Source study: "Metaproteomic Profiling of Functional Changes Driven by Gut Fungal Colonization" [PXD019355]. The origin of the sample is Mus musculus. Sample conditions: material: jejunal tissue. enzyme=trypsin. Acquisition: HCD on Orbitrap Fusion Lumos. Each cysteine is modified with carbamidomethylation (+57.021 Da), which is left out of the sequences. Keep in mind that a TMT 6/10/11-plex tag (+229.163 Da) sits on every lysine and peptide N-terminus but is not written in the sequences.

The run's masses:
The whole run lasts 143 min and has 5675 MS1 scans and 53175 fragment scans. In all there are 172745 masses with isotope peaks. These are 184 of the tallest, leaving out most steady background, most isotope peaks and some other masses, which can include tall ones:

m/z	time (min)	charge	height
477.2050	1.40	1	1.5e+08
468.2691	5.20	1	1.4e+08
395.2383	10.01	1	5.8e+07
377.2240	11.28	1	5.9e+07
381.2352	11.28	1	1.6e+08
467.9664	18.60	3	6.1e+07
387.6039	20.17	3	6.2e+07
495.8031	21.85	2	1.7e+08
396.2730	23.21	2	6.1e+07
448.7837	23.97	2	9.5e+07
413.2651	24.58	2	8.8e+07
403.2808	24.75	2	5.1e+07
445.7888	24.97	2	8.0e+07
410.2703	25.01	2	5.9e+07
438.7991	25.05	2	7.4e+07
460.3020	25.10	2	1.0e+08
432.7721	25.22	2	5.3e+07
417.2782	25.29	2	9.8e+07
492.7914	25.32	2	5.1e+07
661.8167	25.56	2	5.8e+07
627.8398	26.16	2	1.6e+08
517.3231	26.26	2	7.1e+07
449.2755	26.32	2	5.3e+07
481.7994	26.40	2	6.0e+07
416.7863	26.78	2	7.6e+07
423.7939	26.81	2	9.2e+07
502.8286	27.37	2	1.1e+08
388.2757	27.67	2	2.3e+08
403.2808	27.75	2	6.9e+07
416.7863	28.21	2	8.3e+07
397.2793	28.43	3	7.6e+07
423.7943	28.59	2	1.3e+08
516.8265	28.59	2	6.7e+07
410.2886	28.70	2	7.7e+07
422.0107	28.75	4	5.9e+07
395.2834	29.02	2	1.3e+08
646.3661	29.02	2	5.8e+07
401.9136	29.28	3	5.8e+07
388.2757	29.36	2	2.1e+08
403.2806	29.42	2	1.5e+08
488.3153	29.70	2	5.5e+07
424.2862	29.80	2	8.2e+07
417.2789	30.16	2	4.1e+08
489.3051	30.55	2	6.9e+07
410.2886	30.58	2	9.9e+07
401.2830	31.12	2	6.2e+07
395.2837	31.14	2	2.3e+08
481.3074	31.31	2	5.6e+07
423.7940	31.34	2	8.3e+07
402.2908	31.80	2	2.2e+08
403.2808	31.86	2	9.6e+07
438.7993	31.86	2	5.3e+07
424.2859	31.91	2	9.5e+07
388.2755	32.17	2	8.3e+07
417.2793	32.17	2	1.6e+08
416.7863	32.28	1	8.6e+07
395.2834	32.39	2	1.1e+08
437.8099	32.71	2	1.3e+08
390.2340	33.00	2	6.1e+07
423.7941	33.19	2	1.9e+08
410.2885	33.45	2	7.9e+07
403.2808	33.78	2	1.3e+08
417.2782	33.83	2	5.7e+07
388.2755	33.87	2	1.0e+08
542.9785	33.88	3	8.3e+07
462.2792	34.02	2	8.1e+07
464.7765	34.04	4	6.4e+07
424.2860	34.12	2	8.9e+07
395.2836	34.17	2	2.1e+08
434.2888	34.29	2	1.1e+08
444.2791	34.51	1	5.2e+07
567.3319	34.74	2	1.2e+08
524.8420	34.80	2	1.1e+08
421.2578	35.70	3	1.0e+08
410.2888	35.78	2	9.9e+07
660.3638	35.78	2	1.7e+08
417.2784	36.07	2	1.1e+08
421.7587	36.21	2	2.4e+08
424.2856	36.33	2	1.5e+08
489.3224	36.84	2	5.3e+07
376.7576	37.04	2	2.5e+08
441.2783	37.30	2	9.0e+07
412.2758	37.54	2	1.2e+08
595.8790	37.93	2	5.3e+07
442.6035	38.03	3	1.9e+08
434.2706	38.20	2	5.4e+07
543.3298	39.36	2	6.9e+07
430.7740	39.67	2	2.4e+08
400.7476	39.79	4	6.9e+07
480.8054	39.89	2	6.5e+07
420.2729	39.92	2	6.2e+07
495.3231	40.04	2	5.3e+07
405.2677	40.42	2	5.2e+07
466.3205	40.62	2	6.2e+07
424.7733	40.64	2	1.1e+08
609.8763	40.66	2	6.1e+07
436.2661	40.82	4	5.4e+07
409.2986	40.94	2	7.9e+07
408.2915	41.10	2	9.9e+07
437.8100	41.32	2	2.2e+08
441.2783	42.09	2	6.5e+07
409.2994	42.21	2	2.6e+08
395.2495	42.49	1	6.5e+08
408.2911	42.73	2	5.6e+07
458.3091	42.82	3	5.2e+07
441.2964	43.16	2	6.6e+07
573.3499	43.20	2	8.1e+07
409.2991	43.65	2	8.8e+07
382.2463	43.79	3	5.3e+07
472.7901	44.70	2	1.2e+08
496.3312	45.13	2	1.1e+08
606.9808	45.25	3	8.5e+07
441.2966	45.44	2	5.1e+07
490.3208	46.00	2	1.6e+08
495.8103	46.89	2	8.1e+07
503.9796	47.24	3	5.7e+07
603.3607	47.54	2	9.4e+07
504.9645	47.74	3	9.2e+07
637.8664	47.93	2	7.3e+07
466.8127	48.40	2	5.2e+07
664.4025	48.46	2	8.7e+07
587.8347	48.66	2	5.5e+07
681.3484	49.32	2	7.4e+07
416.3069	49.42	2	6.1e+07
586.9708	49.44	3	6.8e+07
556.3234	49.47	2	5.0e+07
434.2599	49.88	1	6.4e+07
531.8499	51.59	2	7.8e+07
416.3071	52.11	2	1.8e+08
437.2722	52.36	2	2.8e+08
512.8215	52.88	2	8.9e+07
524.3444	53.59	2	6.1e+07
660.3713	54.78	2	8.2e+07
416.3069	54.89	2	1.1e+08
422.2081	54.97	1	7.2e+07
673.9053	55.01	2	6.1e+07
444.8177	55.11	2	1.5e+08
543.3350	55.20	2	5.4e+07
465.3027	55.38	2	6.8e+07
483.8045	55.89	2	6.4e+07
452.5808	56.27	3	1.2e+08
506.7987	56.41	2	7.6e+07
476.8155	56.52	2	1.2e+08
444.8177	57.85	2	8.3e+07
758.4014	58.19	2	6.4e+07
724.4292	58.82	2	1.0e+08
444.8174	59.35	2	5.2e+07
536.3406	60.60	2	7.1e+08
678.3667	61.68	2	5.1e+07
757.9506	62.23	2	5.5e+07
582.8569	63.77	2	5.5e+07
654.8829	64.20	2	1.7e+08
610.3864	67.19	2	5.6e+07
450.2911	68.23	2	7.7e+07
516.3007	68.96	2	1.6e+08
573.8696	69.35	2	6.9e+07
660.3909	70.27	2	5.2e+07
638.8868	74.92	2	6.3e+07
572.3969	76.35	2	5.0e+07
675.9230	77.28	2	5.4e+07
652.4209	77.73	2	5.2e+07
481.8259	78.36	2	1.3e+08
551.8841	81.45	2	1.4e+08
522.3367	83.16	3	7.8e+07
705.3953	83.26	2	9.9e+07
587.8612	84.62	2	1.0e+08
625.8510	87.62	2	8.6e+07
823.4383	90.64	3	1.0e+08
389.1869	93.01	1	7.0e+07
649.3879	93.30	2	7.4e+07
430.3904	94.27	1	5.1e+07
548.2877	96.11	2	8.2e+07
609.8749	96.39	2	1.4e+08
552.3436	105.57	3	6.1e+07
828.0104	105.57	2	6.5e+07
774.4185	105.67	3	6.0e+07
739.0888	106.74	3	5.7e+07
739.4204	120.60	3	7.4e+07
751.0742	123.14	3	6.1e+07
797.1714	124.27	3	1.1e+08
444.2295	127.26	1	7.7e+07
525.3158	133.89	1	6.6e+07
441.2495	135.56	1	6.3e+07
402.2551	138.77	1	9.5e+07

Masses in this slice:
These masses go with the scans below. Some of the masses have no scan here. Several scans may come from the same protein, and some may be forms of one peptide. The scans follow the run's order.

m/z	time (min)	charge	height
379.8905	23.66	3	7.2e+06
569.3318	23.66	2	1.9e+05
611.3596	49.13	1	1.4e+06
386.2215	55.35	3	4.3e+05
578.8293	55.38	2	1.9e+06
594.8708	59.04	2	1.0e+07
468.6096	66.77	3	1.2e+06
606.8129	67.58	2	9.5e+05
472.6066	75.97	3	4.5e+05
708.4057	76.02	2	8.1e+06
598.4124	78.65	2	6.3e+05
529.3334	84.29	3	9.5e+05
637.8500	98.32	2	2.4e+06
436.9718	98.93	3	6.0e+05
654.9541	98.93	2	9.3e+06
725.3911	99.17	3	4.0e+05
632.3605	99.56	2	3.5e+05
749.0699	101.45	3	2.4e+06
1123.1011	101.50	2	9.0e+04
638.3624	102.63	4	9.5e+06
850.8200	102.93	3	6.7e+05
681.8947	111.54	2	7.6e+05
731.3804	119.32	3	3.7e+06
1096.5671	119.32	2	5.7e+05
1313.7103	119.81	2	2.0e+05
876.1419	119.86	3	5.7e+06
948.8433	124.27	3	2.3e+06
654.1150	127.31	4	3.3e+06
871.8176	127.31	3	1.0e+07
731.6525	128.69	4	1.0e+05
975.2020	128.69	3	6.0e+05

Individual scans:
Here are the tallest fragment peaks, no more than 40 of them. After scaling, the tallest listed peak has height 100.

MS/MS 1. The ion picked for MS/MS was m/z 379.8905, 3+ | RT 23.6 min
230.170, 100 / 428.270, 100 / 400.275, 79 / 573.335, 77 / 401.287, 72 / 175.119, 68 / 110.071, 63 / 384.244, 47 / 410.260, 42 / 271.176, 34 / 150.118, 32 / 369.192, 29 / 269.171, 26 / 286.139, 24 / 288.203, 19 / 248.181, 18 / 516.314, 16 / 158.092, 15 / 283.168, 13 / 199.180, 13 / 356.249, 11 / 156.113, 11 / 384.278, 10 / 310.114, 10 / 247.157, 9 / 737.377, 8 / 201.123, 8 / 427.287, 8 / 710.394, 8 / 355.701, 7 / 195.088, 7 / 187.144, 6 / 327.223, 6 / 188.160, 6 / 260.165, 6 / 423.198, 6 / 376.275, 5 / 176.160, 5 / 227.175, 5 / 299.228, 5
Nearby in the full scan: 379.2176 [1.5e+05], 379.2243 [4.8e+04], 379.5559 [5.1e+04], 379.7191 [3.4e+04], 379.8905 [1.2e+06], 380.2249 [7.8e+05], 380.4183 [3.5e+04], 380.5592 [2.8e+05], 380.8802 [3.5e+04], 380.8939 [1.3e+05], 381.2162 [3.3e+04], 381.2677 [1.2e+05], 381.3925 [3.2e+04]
Assignment: PTHGDIIR
Confidence in the match: almost certain
What each peak is: 175.119: y1; 288.203: y2; 401.287: y3; 516.314: y4; 573.335: y5; 710.394: y6; 355.701: y6++; 327.223: b1; 428.270: b2; 283.168: b3++; 737.377: b5; 369.192: b5++; 158.092: y1-NH3; 271.176: y2-NH3; 410.260: b2-H2O; 299.228: a1; 400.275: a2; 195.088: int HG; 199.180: int II-CO; 227.175: int II; 286.139: int GDI; 310.114: int HGD; 423.198: int HGDI; 110.071: imm. H; 230.170: intact tag

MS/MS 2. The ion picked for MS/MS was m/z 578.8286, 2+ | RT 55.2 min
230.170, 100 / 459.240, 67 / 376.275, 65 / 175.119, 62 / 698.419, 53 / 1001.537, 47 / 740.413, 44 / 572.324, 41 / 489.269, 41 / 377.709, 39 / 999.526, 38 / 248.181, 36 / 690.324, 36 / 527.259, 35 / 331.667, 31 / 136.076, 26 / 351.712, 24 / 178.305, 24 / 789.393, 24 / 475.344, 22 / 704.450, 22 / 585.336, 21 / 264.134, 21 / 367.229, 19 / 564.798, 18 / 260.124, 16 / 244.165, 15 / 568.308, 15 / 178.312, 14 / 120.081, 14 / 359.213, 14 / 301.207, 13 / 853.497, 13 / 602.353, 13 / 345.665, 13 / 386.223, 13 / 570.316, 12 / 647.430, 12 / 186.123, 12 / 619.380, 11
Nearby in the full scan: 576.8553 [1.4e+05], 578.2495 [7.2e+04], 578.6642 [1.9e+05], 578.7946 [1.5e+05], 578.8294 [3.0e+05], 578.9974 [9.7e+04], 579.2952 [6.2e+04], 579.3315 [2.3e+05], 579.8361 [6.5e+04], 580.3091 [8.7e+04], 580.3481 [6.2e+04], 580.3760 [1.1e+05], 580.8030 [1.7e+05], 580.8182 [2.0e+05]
Assignment: NDLPALER
Confidence in the match: almost certain
What each peak is: 175.119: y1; 585.336: y5; 698.419: y6; 459.240: b2; 572.324: b3; 740.413: b5; 853.497: b6; 568.308: y5-NH3; 570.316: parent-NH3++; 230.170: intact tag

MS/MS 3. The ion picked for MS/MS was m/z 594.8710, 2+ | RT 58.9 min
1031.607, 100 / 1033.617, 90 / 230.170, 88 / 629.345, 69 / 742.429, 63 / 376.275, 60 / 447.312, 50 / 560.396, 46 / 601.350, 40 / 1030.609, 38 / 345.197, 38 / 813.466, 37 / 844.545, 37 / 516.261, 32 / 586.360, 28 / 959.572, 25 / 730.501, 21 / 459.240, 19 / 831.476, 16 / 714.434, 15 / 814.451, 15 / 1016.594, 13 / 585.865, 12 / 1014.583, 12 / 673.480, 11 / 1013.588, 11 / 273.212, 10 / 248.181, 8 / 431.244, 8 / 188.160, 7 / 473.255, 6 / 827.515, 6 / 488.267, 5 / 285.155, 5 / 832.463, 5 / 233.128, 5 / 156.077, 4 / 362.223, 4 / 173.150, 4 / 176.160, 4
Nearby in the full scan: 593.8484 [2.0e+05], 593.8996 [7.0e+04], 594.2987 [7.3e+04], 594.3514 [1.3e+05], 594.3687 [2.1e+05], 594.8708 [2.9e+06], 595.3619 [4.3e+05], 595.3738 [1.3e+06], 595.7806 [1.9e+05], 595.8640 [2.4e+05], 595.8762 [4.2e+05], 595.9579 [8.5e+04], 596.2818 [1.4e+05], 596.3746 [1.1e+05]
Assignment: DNGLLAK
Confidence in the match: almost certain
What each peak is: 376.275: y1; 447.312: y2; 560.396: y3; 673.480: y4; 730.501: y5; 844.545: y6; 345.197: b1; 459.240: b2; 516.261: b3; 629.345: b4; 742.429: b5; 813.466: b6; 827.515: y6-NH3; 431.244: a2; 488.267: a3; 601.350: a4; 714.434: a5; 585.865: parent-H2O++; 586.360: parent-NH3++; 285.155: int NGL; 230.170: intact tag

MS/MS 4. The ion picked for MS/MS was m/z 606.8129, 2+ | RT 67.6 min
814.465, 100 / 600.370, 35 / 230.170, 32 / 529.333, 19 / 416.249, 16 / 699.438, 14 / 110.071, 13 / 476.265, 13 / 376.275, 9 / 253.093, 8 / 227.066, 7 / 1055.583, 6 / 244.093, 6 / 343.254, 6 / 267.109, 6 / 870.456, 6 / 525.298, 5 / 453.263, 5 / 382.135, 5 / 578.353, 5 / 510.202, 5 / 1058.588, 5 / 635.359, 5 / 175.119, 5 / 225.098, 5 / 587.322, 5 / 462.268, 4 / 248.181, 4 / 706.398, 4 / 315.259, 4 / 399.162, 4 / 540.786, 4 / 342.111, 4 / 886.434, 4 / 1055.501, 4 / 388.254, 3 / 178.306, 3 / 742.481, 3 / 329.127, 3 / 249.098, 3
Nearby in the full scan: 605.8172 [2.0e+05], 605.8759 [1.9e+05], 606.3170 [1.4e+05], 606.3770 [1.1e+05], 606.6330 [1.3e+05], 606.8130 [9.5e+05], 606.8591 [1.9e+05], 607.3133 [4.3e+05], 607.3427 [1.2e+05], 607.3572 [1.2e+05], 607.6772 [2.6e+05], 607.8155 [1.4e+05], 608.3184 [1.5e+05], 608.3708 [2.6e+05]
Assignment: WLAVDHEN
Confidence in the match: almost certain
What each peak is: 399.162: y3; 416.249: b1; 529.333: b2; 600.370: b3; 699.438: b4; 814.465: b5; 476.265: b6++; 540.786: b7++; 244.093: y2-H2O; 382.135: y3-NH3; 388.254: a1; 225.098: int DH-CO; 249.098: int HE-H2O; 253.093: int DH; 267.109: int HE; 110.071: imm. H; 230.170: intact tag

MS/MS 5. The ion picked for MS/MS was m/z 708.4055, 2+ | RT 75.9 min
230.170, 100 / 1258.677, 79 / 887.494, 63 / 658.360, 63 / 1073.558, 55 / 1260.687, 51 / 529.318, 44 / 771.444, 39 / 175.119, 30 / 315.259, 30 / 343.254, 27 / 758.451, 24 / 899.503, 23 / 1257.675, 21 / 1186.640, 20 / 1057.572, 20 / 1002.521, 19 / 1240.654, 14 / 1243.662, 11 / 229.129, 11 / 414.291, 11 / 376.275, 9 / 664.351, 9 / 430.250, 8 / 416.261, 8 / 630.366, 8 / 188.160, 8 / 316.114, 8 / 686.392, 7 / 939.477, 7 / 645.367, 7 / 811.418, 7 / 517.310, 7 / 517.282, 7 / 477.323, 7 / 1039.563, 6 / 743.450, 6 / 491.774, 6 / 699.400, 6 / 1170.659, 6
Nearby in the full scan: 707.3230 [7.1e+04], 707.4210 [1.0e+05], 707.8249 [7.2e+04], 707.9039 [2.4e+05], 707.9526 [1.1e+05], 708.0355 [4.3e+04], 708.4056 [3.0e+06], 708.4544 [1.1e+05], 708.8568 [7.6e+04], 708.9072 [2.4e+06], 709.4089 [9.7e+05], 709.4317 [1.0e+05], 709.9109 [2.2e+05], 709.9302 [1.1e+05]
Assignment: IADEIQTGLAR
Confidence in the match: almost certain
What each peak is: 175.119: y1; 416.261: y4; 517.310: y5; 645.367: y6; 758.451: y7; 887.494: y8; 1002.521: y9; 1073.558: y10; 343.254: b1; 414.291: b2; 529.318: b3; 658.360: b4; 771.444: b5; 899.503: b6; 1057.572: b8; 1170.659: b9; 229.129: y2-NH3; 1039.563: b8-H2O; 315.259: a1; 630.366: a4; 743.450: a5; 699.400: parent-H2O++; 316.114: int ADE; 230.170: intact tag

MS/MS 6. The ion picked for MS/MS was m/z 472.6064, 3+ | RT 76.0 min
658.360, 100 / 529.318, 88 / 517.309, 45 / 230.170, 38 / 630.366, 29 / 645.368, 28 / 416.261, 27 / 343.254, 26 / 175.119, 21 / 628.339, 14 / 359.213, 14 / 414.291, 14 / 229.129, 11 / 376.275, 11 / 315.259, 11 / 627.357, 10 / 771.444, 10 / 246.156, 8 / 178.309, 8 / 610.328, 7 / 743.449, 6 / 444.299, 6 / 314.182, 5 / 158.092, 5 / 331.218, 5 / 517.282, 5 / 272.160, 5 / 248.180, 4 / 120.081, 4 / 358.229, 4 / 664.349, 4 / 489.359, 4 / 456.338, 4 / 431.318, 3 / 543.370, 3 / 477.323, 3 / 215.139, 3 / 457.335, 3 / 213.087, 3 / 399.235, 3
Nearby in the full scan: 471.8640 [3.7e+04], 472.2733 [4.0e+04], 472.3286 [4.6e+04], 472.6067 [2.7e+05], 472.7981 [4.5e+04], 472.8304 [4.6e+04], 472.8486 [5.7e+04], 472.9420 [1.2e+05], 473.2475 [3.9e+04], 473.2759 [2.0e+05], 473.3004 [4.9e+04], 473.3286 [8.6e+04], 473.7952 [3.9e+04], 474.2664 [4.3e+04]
Same neutral mass as scan 5, at another charge and at about the same time. Shared peaks include that scan's b2, b3, b4, b5, y1, y4, y5 and y6.
Assignment: IADEIQTGLAR
Confidence in the match: almost certain
What each peak is: 175.119: y1; 246.156: y2; 416.261: y4; 517.309: y5; 645.368: y6; 343.254: b1; 414.291: b2; 529.318: b3; 658.360: b4; 771.444: b5; 158.092: y1-NH3; 229.129: y2-NH3; 399.235: y4-NH3; 627.357: y6-H2O; 628.339: y6-NH3; 314.182: y6-H2O++; 315.259: a1; 630.366: a4; 743.449: a5; 272.160: int TGL; 230.170: intact tag

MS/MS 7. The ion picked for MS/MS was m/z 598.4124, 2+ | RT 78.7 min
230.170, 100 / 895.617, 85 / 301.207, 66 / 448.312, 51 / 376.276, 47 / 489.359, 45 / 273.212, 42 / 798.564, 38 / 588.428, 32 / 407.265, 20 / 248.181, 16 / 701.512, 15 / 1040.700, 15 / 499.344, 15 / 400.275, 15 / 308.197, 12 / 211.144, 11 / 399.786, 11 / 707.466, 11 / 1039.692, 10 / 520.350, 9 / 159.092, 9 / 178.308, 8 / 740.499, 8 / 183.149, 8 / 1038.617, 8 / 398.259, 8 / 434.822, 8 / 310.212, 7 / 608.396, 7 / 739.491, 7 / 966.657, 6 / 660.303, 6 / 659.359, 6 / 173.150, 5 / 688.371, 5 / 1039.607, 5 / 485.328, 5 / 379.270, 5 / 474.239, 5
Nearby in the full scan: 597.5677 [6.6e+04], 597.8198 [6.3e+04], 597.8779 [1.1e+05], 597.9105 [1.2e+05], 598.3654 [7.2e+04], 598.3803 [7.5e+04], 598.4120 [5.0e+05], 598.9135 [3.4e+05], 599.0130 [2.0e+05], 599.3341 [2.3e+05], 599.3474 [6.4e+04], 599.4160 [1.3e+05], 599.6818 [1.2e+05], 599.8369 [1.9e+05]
Assignment: APPLVIK
Confidence in the match: almost certain
What each peak is: 376.276: y1; 489.359: y2; 588.428: y3; 701.512: y4; 798.564: y5; 399.786: y5++; 895.617: y6; 448.312: y6++; 301.207: b1; 398.259: b2; 608.396: b4; 707.466: b5; 273.212: a1; 183.149: int PL-CO; 211.144: int PL; 308.197: int PPL; 310.212: int PLV; 407.265: int PPLV; 520.350: int PPLVI; 230.170: intact tag

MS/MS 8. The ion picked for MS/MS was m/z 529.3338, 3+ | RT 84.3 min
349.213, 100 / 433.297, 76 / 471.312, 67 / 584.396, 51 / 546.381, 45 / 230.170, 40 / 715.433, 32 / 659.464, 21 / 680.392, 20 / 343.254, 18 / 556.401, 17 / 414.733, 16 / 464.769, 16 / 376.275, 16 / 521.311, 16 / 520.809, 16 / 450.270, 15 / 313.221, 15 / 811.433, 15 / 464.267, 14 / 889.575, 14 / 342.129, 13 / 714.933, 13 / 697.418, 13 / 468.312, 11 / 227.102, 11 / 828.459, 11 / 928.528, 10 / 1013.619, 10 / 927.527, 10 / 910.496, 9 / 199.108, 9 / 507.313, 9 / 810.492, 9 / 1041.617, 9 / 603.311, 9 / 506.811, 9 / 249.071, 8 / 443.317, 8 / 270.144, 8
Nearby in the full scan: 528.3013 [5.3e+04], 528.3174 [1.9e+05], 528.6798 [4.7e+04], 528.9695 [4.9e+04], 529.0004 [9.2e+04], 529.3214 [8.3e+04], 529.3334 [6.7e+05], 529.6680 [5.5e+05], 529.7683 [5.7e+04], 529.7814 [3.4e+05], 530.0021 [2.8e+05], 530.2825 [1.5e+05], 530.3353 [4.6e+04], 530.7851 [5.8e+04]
Assignment: VRPDMVLLGK
Confidence in the match: almost certain
What each peak is: 376.275: y1; 433.297: y2; 546.381: y3; 659.464: y4; 889.575: y6; 697.418: b4; 349.213: b4++; 828.459: b5; 414.733: b5++; 927.527: b6; 464.267: b6++; 520.809: b7++; 468.312: b2-NH3; 680.392: b4-NH3; 811.433: b5-NH3; 910.496: b6-NH3; 230.170: intact tag; 464.769: b6++ iso1; 521.311: b7++ iso1; 928.528: b6 iso1

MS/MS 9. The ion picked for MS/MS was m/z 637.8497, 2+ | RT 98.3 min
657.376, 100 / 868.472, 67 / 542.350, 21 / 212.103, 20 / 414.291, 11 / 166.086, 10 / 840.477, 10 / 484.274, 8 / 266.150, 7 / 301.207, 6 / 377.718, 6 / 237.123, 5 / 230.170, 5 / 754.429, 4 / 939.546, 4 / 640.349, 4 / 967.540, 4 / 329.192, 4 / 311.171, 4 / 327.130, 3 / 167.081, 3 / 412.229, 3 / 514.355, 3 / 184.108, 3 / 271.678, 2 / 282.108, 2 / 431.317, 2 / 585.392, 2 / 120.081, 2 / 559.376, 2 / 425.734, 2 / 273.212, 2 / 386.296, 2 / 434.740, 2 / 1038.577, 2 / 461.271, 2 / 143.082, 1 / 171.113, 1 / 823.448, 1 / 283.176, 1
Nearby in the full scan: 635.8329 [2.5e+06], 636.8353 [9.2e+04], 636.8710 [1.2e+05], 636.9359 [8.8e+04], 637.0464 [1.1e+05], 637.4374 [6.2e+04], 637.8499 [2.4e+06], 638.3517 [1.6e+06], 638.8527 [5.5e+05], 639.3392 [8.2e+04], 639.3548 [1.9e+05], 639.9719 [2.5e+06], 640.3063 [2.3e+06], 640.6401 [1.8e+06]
Assignment: ALQDPNVAAF
Confidence in the match: almost certain
What each peak is: 166.086: y1; 237.123: y2; 301.207: b1; 414.291: b2; 542.350: b3; 657.376: b4; 754.429: b5; 868.472: b6; 967.540: b7; 1038.577: b8; 640.349: b4-NH3; 273.212: a1; 386.296: a2; 514.355: a3; 840.477: a6; 939.546: a7; 143.082: int AA; 171.113: int VA; 184.108: int PN-CO; 212.103: int PN; 311.171: int PNV; 327.130: int DPN; 120.081: imm. F; 230.170: intact tag

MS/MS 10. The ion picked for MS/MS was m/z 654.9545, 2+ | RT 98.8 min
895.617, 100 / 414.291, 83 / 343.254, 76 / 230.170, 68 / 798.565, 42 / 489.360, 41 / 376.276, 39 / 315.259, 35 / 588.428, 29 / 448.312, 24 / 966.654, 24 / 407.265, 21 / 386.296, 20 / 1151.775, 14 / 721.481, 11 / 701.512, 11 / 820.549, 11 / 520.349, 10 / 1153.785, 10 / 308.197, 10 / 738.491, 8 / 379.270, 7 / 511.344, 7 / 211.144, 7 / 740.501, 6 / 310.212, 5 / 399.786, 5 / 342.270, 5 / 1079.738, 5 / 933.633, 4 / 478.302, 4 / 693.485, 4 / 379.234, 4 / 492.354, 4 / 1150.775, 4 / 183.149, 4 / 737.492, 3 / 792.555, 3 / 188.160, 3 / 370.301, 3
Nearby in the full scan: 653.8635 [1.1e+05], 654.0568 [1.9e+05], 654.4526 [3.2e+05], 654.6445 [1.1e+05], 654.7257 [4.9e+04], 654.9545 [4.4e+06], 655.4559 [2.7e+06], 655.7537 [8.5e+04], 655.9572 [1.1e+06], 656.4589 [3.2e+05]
Against scan 7, this peptide measures about 113.08 Da heavier. The peaks in common include scan 7's y1, y2, y3, y4, y5, y5++, y6 and y6++. Moved by the same mass: scan 7's b1 to 414.291 (b2 here), b2 to 511.344 (b3 here), b4 to 721.481 (b5 here), b5 to 820.549 (b6 here).
Assignment: LAPPLVIK
Confidence in the match: almost certain
What each peak is: 376.276: y1; 489.360: y2; 588.428: y3; 701.512: y4; 798.565: y5; 399.786: y5++; 895.617: y6; 448.312: y6++; 966.654: y7; 343.254: b1; 414.291: b2; 511.344: b3; 721.481: b5; 820.549: b6; 933.633: b7; 315.259: a1; 386.296: a2; 693.485: a5; 792.555: a6; 183.149: int PL-CO; 211.144: int PL; 308.197: int PPL; 310.212: int PLV; 379.234: int APPL; 407.265: int PPLV; 520.349: int PPLVI; 230.170: intact tag

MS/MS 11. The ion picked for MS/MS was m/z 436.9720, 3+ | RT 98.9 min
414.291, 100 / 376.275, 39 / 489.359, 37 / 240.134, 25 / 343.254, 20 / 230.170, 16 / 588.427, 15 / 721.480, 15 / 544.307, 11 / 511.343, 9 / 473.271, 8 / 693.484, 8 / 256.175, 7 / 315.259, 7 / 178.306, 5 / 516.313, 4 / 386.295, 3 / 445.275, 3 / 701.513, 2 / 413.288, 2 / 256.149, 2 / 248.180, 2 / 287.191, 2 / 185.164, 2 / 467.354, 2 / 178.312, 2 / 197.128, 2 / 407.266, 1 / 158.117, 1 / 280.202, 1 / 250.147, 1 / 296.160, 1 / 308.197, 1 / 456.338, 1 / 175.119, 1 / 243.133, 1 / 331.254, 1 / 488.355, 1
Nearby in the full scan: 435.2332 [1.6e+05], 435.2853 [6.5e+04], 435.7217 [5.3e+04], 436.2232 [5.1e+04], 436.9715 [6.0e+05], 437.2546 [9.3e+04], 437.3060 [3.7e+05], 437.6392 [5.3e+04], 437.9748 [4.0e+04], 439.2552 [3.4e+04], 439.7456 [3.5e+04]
The same neutral mass as scan 10, at another charge and at about the same time. Recurring here: that scan's b1, b2, b3, b5, y1, y2, y3 and y4.
Assignment: LAPPLVIK
Confidence in the match: almost certain
What each peak is: 376.275: y1; 489.359: y2; 588.427: y3; 701.513: y4; 343.254: b1; 414.291: b2; 511.343: b3; 721.480: b5; 315.259: a1; 386.295: a2; 693.484: a5; 308.197: int PPL; 407.266: int PPLV; 230.170: intact tag

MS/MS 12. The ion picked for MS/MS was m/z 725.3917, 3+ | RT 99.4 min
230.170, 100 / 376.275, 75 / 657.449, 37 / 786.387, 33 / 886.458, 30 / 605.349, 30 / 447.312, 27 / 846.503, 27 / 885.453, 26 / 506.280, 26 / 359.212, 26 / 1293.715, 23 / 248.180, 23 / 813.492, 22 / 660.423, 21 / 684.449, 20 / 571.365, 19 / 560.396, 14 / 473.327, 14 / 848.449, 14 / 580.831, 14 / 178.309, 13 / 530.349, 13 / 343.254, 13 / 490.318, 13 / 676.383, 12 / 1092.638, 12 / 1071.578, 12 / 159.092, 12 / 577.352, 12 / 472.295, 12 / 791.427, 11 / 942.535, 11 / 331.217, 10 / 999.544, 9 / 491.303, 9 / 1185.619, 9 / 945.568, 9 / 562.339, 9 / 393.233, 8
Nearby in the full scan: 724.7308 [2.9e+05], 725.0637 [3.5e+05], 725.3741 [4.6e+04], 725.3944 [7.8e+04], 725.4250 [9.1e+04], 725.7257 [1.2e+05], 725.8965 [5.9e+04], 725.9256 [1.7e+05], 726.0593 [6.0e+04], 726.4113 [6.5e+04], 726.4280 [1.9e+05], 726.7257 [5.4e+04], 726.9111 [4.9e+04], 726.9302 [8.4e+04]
Assignment: LEVLEEENLAENADK
Confidence in the match: almost certain
What each peak is: 376.275: y1; 491.303: y2; 562.339: y3; 676.383: y4; 343.254: b1; 472.295: b2; 571.365: b3; 684.449: b4; 813.492: b5; 942.535: b6; 1071.578: b7; 1185.619: b8; 230.170: intact tag

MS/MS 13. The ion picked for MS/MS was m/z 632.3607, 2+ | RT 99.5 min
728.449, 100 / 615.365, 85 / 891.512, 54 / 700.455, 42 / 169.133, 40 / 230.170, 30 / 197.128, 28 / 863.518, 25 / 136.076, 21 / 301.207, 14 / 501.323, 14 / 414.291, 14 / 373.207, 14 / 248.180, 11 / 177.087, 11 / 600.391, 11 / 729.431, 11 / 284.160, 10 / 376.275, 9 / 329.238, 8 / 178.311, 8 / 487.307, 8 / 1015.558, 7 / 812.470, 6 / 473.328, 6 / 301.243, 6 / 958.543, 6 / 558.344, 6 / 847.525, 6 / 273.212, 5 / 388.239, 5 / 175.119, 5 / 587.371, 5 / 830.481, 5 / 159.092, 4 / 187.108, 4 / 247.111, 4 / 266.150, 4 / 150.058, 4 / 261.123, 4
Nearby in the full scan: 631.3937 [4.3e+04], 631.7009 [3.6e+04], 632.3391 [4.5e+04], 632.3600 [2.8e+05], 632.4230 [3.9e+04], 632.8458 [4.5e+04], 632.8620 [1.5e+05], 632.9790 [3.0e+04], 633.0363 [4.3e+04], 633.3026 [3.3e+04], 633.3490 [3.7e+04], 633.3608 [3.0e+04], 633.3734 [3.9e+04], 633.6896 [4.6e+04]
Assignment: ALSGGLYPVSA
Confidence in the match: almost certain
What each peak is: 177.087: y2; 373.207: y4; 301.207: b1; 414.291: b2; 501.323: b3; 558.344: b4; 615.365: b5; 728.449: b6; 891.512: b7; 273.212: a1; 473.328: a3; 587.371: a5; 700.455: a6; 863.518: a7; 169.133: int PV-CO; 187.108: int VS; 197.128: int PV; 261.123: int YP; 266.150: int PVS-H2O; 284.160: int PVS; 136.076: imm. Y; 230.170: intact tag

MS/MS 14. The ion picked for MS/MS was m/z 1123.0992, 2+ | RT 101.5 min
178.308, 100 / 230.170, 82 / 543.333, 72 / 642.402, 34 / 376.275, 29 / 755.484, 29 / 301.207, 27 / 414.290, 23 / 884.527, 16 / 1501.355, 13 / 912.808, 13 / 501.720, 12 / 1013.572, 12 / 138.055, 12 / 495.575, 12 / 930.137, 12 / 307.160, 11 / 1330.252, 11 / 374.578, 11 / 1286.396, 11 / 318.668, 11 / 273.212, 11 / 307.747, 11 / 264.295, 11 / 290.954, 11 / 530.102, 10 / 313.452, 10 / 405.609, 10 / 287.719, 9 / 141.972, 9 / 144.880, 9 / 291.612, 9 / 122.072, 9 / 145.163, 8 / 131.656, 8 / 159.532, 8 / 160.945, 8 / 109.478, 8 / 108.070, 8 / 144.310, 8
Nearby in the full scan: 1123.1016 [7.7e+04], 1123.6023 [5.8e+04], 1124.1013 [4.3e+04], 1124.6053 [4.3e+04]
Compared with scan 12, the neutral mass is about 71.03 Da heavier. Shared peaks include that scan's y1. Shifted by that mass: that scan's b1 to 414.290 (b2 here), b2 to 543.333 (b3 here), b3 to 642.402 (b4 here), b4 to 755.484 (b5 here), b5 to 884.527 (b6 here).
Assignment: ALEVLEEENLAENADK
Confidence in the match: almost certain
What each peak is: 376.275: y1; 301.207: b1; 414.290: b2; 543.333: b3; 642.402: b4; 755.484: b5; 884.527: b6; 1013.572: b7; 273.212: a1; 230.170: intact tag

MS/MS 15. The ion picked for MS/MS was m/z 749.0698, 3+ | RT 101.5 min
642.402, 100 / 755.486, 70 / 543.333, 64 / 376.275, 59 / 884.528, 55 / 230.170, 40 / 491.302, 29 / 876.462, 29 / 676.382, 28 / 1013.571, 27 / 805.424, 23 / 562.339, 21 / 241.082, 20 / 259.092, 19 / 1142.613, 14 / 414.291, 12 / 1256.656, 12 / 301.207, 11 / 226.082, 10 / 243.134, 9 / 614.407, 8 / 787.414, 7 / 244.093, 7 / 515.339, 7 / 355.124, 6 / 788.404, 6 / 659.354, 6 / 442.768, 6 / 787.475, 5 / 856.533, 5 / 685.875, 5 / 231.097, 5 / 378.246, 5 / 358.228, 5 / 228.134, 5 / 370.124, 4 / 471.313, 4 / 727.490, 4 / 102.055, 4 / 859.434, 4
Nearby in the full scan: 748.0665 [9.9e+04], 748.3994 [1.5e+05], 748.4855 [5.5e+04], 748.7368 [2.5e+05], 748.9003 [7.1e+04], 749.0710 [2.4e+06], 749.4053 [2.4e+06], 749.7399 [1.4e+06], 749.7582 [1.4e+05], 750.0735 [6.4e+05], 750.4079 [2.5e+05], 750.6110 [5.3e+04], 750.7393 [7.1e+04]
Same neutral mass as scan 14, at another charge and at about the same time. The peaks in common include that scan's b1, b2, b3, b4, b5, b6, b7 and y1.
Assignment: ALEVLEEENLAENADK
Confidence in the match: almost certain
What each peak is: 376.275: y1; 491.302: y2; 562.339: y3; 676.382: y4; 805.424: y5; 876.462: y6; 301.207: b1; 414.291: b2; 543.333: b3; 642.402: b4; 755.486: b5; 884.528: b6; 1013.571: b7; 1142.613: b8; 1256.656: b9; 659.354: y4-NH3; 787.414: y5-H2O; 788.404: y5-NH3; 859.434: y6-NH3; 515.339: a3; 614.407: a4; 727.490: a5; 856.533: a6; 226.082: int EN-H2O; 228.134: int NL; 231.097: int EE-CO; 241.082: int EE-H2O; 243.134: int LE; 244.093: int EN; 259.092: int EE; 102.055: imm. E; 230.170: intact tag

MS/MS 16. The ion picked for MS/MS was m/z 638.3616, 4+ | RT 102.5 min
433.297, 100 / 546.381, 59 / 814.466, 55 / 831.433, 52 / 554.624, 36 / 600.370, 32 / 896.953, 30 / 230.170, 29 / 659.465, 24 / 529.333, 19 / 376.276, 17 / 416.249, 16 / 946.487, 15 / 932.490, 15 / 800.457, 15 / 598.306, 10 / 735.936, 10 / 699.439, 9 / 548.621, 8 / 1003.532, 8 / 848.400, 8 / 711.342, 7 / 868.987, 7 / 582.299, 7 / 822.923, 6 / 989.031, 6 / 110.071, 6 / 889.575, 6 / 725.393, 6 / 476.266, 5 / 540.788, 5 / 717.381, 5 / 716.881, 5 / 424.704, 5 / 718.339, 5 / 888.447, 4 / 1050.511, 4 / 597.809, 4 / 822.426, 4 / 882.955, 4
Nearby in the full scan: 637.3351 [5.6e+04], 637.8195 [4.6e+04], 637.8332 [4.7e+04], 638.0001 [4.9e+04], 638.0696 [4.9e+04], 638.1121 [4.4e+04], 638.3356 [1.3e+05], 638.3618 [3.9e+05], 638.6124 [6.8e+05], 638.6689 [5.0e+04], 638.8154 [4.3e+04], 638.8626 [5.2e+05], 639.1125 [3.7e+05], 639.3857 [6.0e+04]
Against scan 8, this peptide measures about 964.44 Da heavier. The peaks in common include scan 8's y1, y2, y3, y4 and y6. Moved by the same mass, divided by the ion's charge: that scan's b4++ to 831.433 (b12++ here), b5++ to 896.953 (b13++ here), b6++ to 946.487 (b14++ here).
Assignment: WLAVDHENVRPDMVLLGK
Confidence in the match: almost certain
What each peak is: 376.276: y1; 433.297: y2; 546.381: y3; 659.465: y4; 889.575: y6; 735.936: y11++; 800.457: y12++; 868.987: y13++; 416.249: b1; 529.333: b2; 600.370: b3; 699.439: b4; 814.466: b5; 476.266: b6++; 540.788: b7++; 597.809: b8++; 725.393: b10++; 831.433: b12++; 554.624: b12+++; 896.953: b13++; 598.306: b13+++; 946.487: b14++; 716.881: b10-NH3++; 822.426: b12-H2O++; 822.923: b12-NH3++; 888.447: b13-NH3++; 110.071: imm. H; 230.170: intact tag; 717.381: b10-NH3++ iso1

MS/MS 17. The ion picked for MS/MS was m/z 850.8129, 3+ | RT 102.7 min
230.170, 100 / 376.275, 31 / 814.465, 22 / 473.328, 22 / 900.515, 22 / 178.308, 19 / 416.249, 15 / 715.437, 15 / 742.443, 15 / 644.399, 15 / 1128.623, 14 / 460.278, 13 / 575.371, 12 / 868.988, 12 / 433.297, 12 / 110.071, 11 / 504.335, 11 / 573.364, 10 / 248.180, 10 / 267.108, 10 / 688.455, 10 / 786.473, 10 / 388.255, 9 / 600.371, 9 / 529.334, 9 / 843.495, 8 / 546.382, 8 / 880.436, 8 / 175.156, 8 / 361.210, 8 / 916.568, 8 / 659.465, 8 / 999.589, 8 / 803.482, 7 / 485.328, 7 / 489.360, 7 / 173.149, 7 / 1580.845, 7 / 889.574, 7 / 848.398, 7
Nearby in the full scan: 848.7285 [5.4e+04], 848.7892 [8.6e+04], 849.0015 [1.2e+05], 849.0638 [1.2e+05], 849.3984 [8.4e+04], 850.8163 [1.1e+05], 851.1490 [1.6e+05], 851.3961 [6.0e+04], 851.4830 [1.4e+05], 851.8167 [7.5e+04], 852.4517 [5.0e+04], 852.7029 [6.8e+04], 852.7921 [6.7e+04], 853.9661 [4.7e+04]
The same neutral mass as scan 16, in a different charge state and at about the same time. The peaks in common include that scan's b3, b5, y1, y2, y3, y4, y6 and y13++.
Assignment: WLAVDHENVRPDMVLLGK
Confidence in the match: almost certain
What each peak is: 376.275: y1; 433.297: y2; 546.382: y3; 659.465: y4; 889.574: y6; 868.988: y13++; 416.249: b1; 529.334: b2; 600.371: b3; 814.465: b5; 388.255: a1; 110.071: imm. H; 230.170: intact tag
Looks chimeric with: MVLAAAGGVEHQQLLDLAQK/3 at m/z 850.82, with 460.278: b2; 504.335: y2; 573.364: b3; 575.371: y3; 644.399: b4; 688.455: y4; 715.437: b5; 786.473: b6; 803.482: y5; 843.495: b7; 900.515: b8; 916.568: y6; 999.589: b9; 1128.623: b10

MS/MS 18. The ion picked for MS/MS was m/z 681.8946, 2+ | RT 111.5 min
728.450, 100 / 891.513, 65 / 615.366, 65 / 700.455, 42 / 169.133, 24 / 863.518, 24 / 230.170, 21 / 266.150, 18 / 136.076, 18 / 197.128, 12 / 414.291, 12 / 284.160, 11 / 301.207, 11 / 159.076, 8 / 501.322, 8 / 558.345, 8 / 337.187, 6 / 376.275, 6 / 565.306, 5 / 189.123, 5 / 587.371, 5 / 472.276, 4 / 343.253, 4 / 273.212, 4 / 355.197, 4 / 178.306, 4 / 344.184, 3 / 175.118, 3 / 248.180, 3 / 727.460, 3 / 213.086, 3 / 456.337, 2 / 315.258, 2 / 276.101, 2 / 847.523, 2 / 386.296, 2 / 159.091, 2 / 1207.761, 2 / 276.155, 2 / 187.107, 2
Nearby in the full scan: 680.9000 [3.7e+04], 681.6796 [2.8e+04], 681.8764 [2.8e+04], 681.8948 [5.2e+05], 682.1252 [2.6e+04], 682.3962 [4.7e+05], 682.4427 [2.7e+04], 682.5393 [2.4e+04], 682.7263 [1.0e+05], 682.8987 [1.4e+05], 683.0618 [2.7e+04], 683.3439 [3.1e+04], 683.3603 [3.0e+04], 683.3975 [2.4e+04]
Relative to scan 13, this peptide measures about 99.07 Da heavier. Shared peaks include scan 13's b1, b2, b3, b4, b5, b6 and b7. Shifted by that mass: that scan's y2 to 276.155 (y3 here), y4 to 472.276 (y5 here).
Assignment: ALSGGLYPVSAV
Confidence in the match: almost certain
What each peak is: 189.123: y2; 276.155: y3; 472.276: y5; 301.207: b1; 414.291: b2; 501.322: b3; 558.345: b4; 615.366: b5; 728.450: b6; 891.513: b7; 273.212: a1; 386.296: a2; 587.371: a5; 700.455: a6; 863.518: a7; 159.076: int SA; 169.133: int PV-CO; 187.107: int VS; 197.128: int PV; 266.150: int PVS-H2O; 284.160: int PVS; 355.197: int PVSA; 136.076: imm. Y; 230.170: intact tag

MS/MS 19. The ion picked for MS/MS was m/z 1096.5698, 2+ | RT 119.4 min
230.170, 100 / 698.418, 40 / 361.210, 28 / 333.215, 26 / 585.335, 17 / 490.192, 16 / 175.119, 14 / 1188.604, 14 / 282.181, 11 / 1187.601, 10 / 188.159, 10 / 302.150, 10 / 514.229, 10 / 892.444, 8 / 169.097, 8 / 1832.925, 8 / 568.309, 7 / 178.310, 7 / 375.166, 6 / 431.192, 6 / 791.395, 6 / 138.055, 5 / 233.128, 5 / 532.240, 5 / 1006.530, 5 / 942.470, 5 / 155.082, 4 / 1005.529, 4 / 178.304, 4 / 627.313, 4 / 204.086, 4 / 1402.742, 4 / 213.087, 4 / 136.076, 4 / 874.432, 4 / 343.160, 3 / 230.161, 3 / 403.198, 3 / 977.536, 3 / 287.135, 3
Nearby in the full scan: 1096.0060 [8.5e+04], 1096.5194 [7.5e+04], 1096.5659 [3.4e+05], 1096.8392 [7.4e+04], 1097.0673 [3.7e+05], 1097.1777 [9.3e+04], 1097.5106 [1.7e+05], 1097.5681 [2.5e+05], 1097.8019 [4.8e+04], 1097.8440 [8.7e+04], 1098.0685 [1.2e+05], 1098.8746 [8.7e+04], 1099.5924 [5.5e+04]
Compared with scan 2, the neutral mass is about 1035.48 Da heavier. The peaks in common include scan 2's y1, y5 and y6.
Assignment: MPGFETIPYNDLPALER
Confidence in the match: highly likely
What each peak is: 175.119: y1; 585.335: y5; 698.418: y6; 1187.601: y10; 361.210: b1; 791.395: b5; 892.444: b6; 1005.529: b7; 287.135: y2-NH3; 568.309: y5-NH3; 874.432: b6-H2O; 333.215: a1; 977.536: a7; 282.181: int LPA; 302.150: int PGF; 343.160: int NDL; 375.166: int PYN; 431.192: int PGFE; 490.192: int PYND; 532.240: int PGFET; 136.076: imm. Y; 230.170: intact tag; 1006.530: b7 iso1; 1188.604: y10 iso1

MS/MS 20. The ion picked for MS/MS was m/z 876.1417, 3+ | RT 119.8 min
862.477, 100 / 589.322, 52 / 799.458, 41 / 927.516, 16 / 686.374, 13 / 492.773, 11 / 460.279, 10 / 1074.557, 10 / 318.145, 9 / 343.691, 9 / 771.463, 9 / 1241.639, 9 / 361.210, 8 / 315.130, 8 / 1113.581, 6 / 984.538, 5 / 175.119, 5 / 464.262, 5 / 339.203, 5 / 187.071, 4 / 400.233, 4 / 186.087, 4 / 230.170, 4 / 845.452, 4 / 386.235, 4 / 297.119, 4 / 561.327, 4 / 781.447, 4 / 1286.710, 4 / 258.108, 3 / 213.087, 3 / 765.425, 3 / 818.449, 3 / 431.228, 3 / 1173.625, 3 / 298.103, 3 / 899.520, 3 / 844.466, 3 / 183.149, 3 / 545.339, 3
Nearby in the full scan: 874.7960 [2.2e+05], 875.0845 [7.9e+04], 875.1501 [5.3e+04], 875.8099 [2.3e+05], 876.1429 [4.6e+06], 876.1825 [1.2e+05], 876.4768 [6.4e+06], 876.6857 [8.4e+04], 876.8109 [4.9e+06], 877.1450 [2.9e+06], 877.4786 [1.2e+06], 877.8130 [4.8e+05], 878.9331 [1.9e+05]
Assignment: MVEPIQGEAGVIVPDPGYLTGVR
Confidence in the match: almost certain
What each peak is: 175.119: y1; 545.339: y5; 765.425: y7; 862.477: y8; 1074.557: y10; 1173.625: y11; 1286.710: y12; 361.210: b1; 460.279: b2; 589.322: b3; 686.374: b4; 799.458: b5; 927.516: b6; 984.538: b7; 1113.581: b8; 1241.639: b10; 844.466: y8-H2O; 845.452: y8-NH3; 781.447: b5-H2O; 561.327: a3; 771.463: a5; 899.520: a6; 186.087: int QG; 187.071: int GE; 213.087: int PD; 258.108: int GEA; 297.119: int QGE-H2O; 315.130: int QGE; 318.145: int PGY; 339.203: int PIQ; 431.228: int PGYL; 230.170: intact tag

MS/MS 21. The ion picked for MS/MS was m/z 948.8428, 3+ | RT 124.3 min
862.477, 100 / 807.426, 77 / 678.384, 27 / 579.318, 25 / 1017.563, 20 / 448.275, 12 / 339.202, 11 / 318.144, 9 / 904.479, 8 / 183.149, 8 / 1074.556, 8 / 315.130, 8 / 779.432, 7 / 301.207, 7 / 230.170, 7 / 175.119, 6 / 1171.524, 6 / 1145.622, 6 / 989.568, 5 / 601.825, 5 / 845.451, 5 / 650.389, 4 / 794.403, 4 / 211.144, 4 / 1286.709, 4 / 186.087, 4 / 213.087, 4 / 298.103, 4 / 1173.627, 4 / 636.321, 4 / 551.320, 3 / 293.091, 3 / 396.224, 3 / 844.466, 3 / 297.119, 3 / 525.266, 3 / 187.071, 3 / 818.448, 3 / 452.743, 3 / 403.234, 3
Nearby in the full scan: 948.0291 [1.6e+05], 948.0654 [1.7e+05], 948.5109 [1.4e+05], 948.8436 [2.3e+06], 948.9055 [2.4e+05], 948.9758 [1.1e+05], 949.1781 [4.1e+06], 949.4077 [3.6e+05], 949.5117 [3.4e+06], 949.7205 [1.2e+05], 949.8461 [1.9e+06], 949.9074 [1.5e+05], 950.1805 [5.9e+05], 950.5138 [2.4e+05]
Relative to scan 20, the neutral mass is about 218.10 Da heavier. Shared peaks include that scan's y1, y8, y10, y11 and y12. Moved by the same mass: scan 20's b1 to 579.318 (b3 here), b2 to 678.384 (b4 here), b3 to 807.426 (b5 here), b4 to 904.479 (b6 here), b5 to 1017.563 (b7 here).
Assignment: AFMVEPIQGEAGVIVPDPGYLTGVR
Confidence in the match: almost certain
What each peak is: 175.119: y1; 862.477: y8; 1074.556: y10; 1173.627: y11; 1286.709: y12; 301.207: b1; 448.275: b2; 579.318: b3; 678.384: b4; 807.426: b5; 904.479: b6; 1017.563: b7; 1145.622: b8; 844.466: y8-H2O; 845.451: y8-NH3; 551.320: a3; 650.389: a4; 779.432: a5; 989.568: a7; 183.149: int PI-CO; 186.087: int QG; 187.071: int GE; 211.144: int PI; 213.087: int PD; 297.119: int QGE-H2O; 315.130: int QGE; 318.144: int PGY; 339.202: int PIQ; 396.224: int PIQG; 525.266: int PIQGE; 230.170: intact tag

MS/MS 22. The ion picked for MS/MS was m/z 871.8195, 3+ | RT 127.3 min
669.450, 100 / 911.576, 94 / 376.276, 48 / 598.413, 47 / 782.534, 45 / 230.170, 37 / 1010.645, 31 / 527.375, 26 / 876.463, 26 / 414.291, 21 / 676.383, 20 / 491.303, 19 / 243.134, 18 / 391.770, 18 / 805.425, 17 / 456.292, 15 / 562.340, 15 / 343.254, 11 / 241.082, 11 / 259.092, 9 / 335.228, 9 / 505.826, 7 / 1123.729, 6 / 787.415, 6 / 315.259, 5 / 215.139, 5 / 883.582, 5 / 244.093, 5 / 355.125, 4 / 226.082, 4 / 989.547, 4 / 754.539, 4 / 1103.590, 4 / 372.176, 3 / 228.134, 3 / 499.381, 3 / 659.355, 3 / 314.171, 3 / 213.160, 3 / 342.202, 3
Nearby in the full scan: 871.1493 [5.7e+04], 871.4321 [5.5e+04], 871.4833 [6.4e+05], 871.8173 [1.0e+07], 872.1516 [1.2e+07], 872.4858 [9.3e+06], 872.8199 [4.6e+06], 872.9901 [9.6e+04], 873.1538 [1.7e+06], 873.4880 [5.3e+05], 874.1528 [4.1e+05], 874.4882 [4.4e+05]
Against scan 15, the neutral mass is about 368.25 Da heavier. Recurring here: that scan's y1, y2, y3, y4, y5 and y6. Shifted by that mass: scan 15's b1 to 669.450 (b5 here), b2 to 782.534 (b6 here), b3 to 911.576 (b7 here), b4 to 1010.645 (b8 here), b5 to 1123.729 (b9 here).
Assignment: IAIAALEVLEEENLAENADK
Confidence in the match: almost certain
What each peak is: 376.276: y1; 491.303: y2; 562.340: y3; 676.383: y4; 805.425: y5; 876.463: y6; 989.547: y7; 1103.590: y8; 343.254: b1; 414.291: b2; 527.375: b3; 598.413: b4; 669.450: b5; 782.534: b6; 911.576: b7; 1010.645: b8; 1123.729: b9; 659.355: y4-NH3; 787.415: y5-H2O; 315.259: a1; 499.381: a3; 754.539: a6; 883.582: a7; 213.160: int VL; 215.139: int LE-CO; 226.082: int EN-H2O; 228.134: int NL; 241.082: int EE-H2O; 243.134: int LE; 244.093: int EN; 259.092: int EE; 314.171: int ALE; 342.202: int LEV; 372.176: int LEE; 230.170: intact tag

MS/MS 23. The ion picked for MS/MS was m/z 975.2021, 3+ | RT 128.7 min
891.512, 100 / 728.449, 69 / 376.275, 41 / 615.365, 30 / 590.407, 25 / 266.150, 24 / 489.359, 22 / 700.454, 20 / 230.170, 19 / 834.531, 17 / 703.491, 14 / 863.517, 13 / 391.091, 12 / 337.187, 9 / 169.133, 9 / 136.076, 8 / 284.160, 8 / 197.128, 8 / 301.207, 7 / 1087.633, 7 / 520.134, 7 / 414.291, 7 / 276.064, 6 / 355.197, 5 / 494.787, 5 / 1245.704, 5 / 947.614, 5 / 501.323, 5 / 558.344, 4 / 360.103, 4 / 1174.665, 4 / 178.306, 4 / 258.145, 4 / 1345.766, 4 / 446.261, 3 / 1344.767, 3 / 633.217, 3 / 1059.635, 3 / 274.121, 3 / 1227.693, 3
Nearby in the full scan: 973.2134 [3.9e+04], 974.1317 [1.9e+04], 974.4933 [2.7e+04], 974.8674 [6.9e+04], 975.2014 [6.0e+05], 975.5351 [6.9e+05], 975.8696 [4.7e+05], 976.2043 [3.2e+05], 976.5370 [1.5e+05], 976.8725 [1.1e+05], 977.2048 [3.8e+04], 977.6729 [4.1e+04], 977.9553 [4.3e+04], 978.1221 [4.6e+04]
Compared with scan 18, this peptide measures about 1560.81 Da heavier. The peaks in common include that scan's b1, b2, b3, b4, b5, b6 and b7.
Assignment: ALSGGLYPVSAVLCDDEIMLTIK
Confidence in the match: almost certain
What each peak is: 376.275: y1; 489.359: y2; 590.407: y3; 703.491: y4; 834.531: y5; 947.614: y6; 301.207: b1; 414.291: b2; 501.323: b3; 558.344: b4; 615.365: b5; 728.449: b6; 891.512: b7; 1087.633: b9; 1174.665: b10; 1245.704: b11; 1344.767: b12; 1059.635: y7-NH3; 1227.693: b11-H2O; 700.454: a6; 863.517: a7; 169.133: int PV-CO; 197.128: int PV; 258.145: int LSG; 266.150: int PVS-H2O; 274.121: int LC; 276.064: int CD; 284.160: int PVS; 355.197: int PVSA; 360.103: int DDE; 391.091: int CDD; 520.134: int CDDE; 136.076: imm. Y; 230.170: intact tag; 1345.766: b12 iso1

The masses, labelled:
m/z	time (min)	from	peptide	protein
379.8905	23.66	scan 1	PTHGDIIR	Oat
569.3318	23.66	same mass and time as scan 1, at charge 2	PTHGDIIR	Oat
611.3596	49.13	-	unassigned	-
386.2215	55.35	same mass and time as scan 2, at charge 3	NDLPALER	Oat
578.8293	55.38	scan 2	NDLPALER	Oat
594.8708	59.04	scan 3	DNGLLAK	Oat
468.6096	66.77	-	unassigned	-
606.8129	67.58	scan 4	WLAVDHEN	Oat
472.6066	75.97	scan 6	IADEIQTGLAR	Oat
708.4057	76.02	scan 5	IADEIQTGLAR	Oat
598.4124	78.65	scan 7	APPLVIK	Oat
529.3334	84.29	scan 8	VRPDMVLLGK	Oat
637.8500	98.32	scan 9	ALQDPNVAAF	Oat
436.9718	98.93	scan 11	LAPPLVIK	Oat
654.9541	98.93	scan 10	LAPPLVIK	Oat
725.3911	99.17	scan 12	LEVLEEENLAENADK	Oat
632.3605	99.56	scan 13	ALSGGLYPVSA	Oat
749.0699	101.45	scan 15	ALEVLEEENLAENADK	Oat
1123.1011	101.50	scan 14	ALEVLEEENLAENADK	Oat
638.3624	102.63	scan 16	WLAVDHENVRPDMVLLGK	Oat
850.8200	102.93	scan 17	WLAVDHENVRPDMVLLGK	Oat
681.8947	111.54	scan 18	ALSGGLYPVSAV	Oat
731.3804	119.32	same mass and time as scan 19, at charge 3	MPGFETIPYNDLPALER	Oat
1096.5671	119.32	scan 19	MPGFETIPYNDLPALER	Oat
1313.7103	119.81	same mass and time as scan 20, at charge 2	MVEPIQGEAGVIVPDPGYLTGVR	Oat
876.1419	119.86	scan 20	MVEPIQGEAGVIVPDPGYLTGVR	Oat
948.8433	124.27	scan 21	AFMVEPIQGEAGVIVPDPGYLTGVR	Oat
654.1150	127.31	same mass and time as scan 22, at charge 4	IAIAALEVLEEENLAENADK	Oat
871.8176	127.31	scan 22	IAIAALEVLEEENLAENADK	Oat
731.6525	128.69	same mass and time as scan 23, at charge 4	ALSGGLYPVSAVLCDDEIMLTIK	Oat
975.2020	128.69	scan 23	ALSGGLYPVSAVLCDDEIMLTIK	Oat

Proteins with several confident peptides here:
- Scans 1, 2, 3, 4, 5, 6, 7, 8, 9, 10, 11, 12, 13, 14, 15, 16, 17, 18, 19, 20, 21, 22 and 23: 19 peptides of Ornithine aminotransferase, mitochondrial (Oat, P29758). These scans cover residues 201-250, 261-271, 275-315, 332-351 and 399-421 of its 439 residues.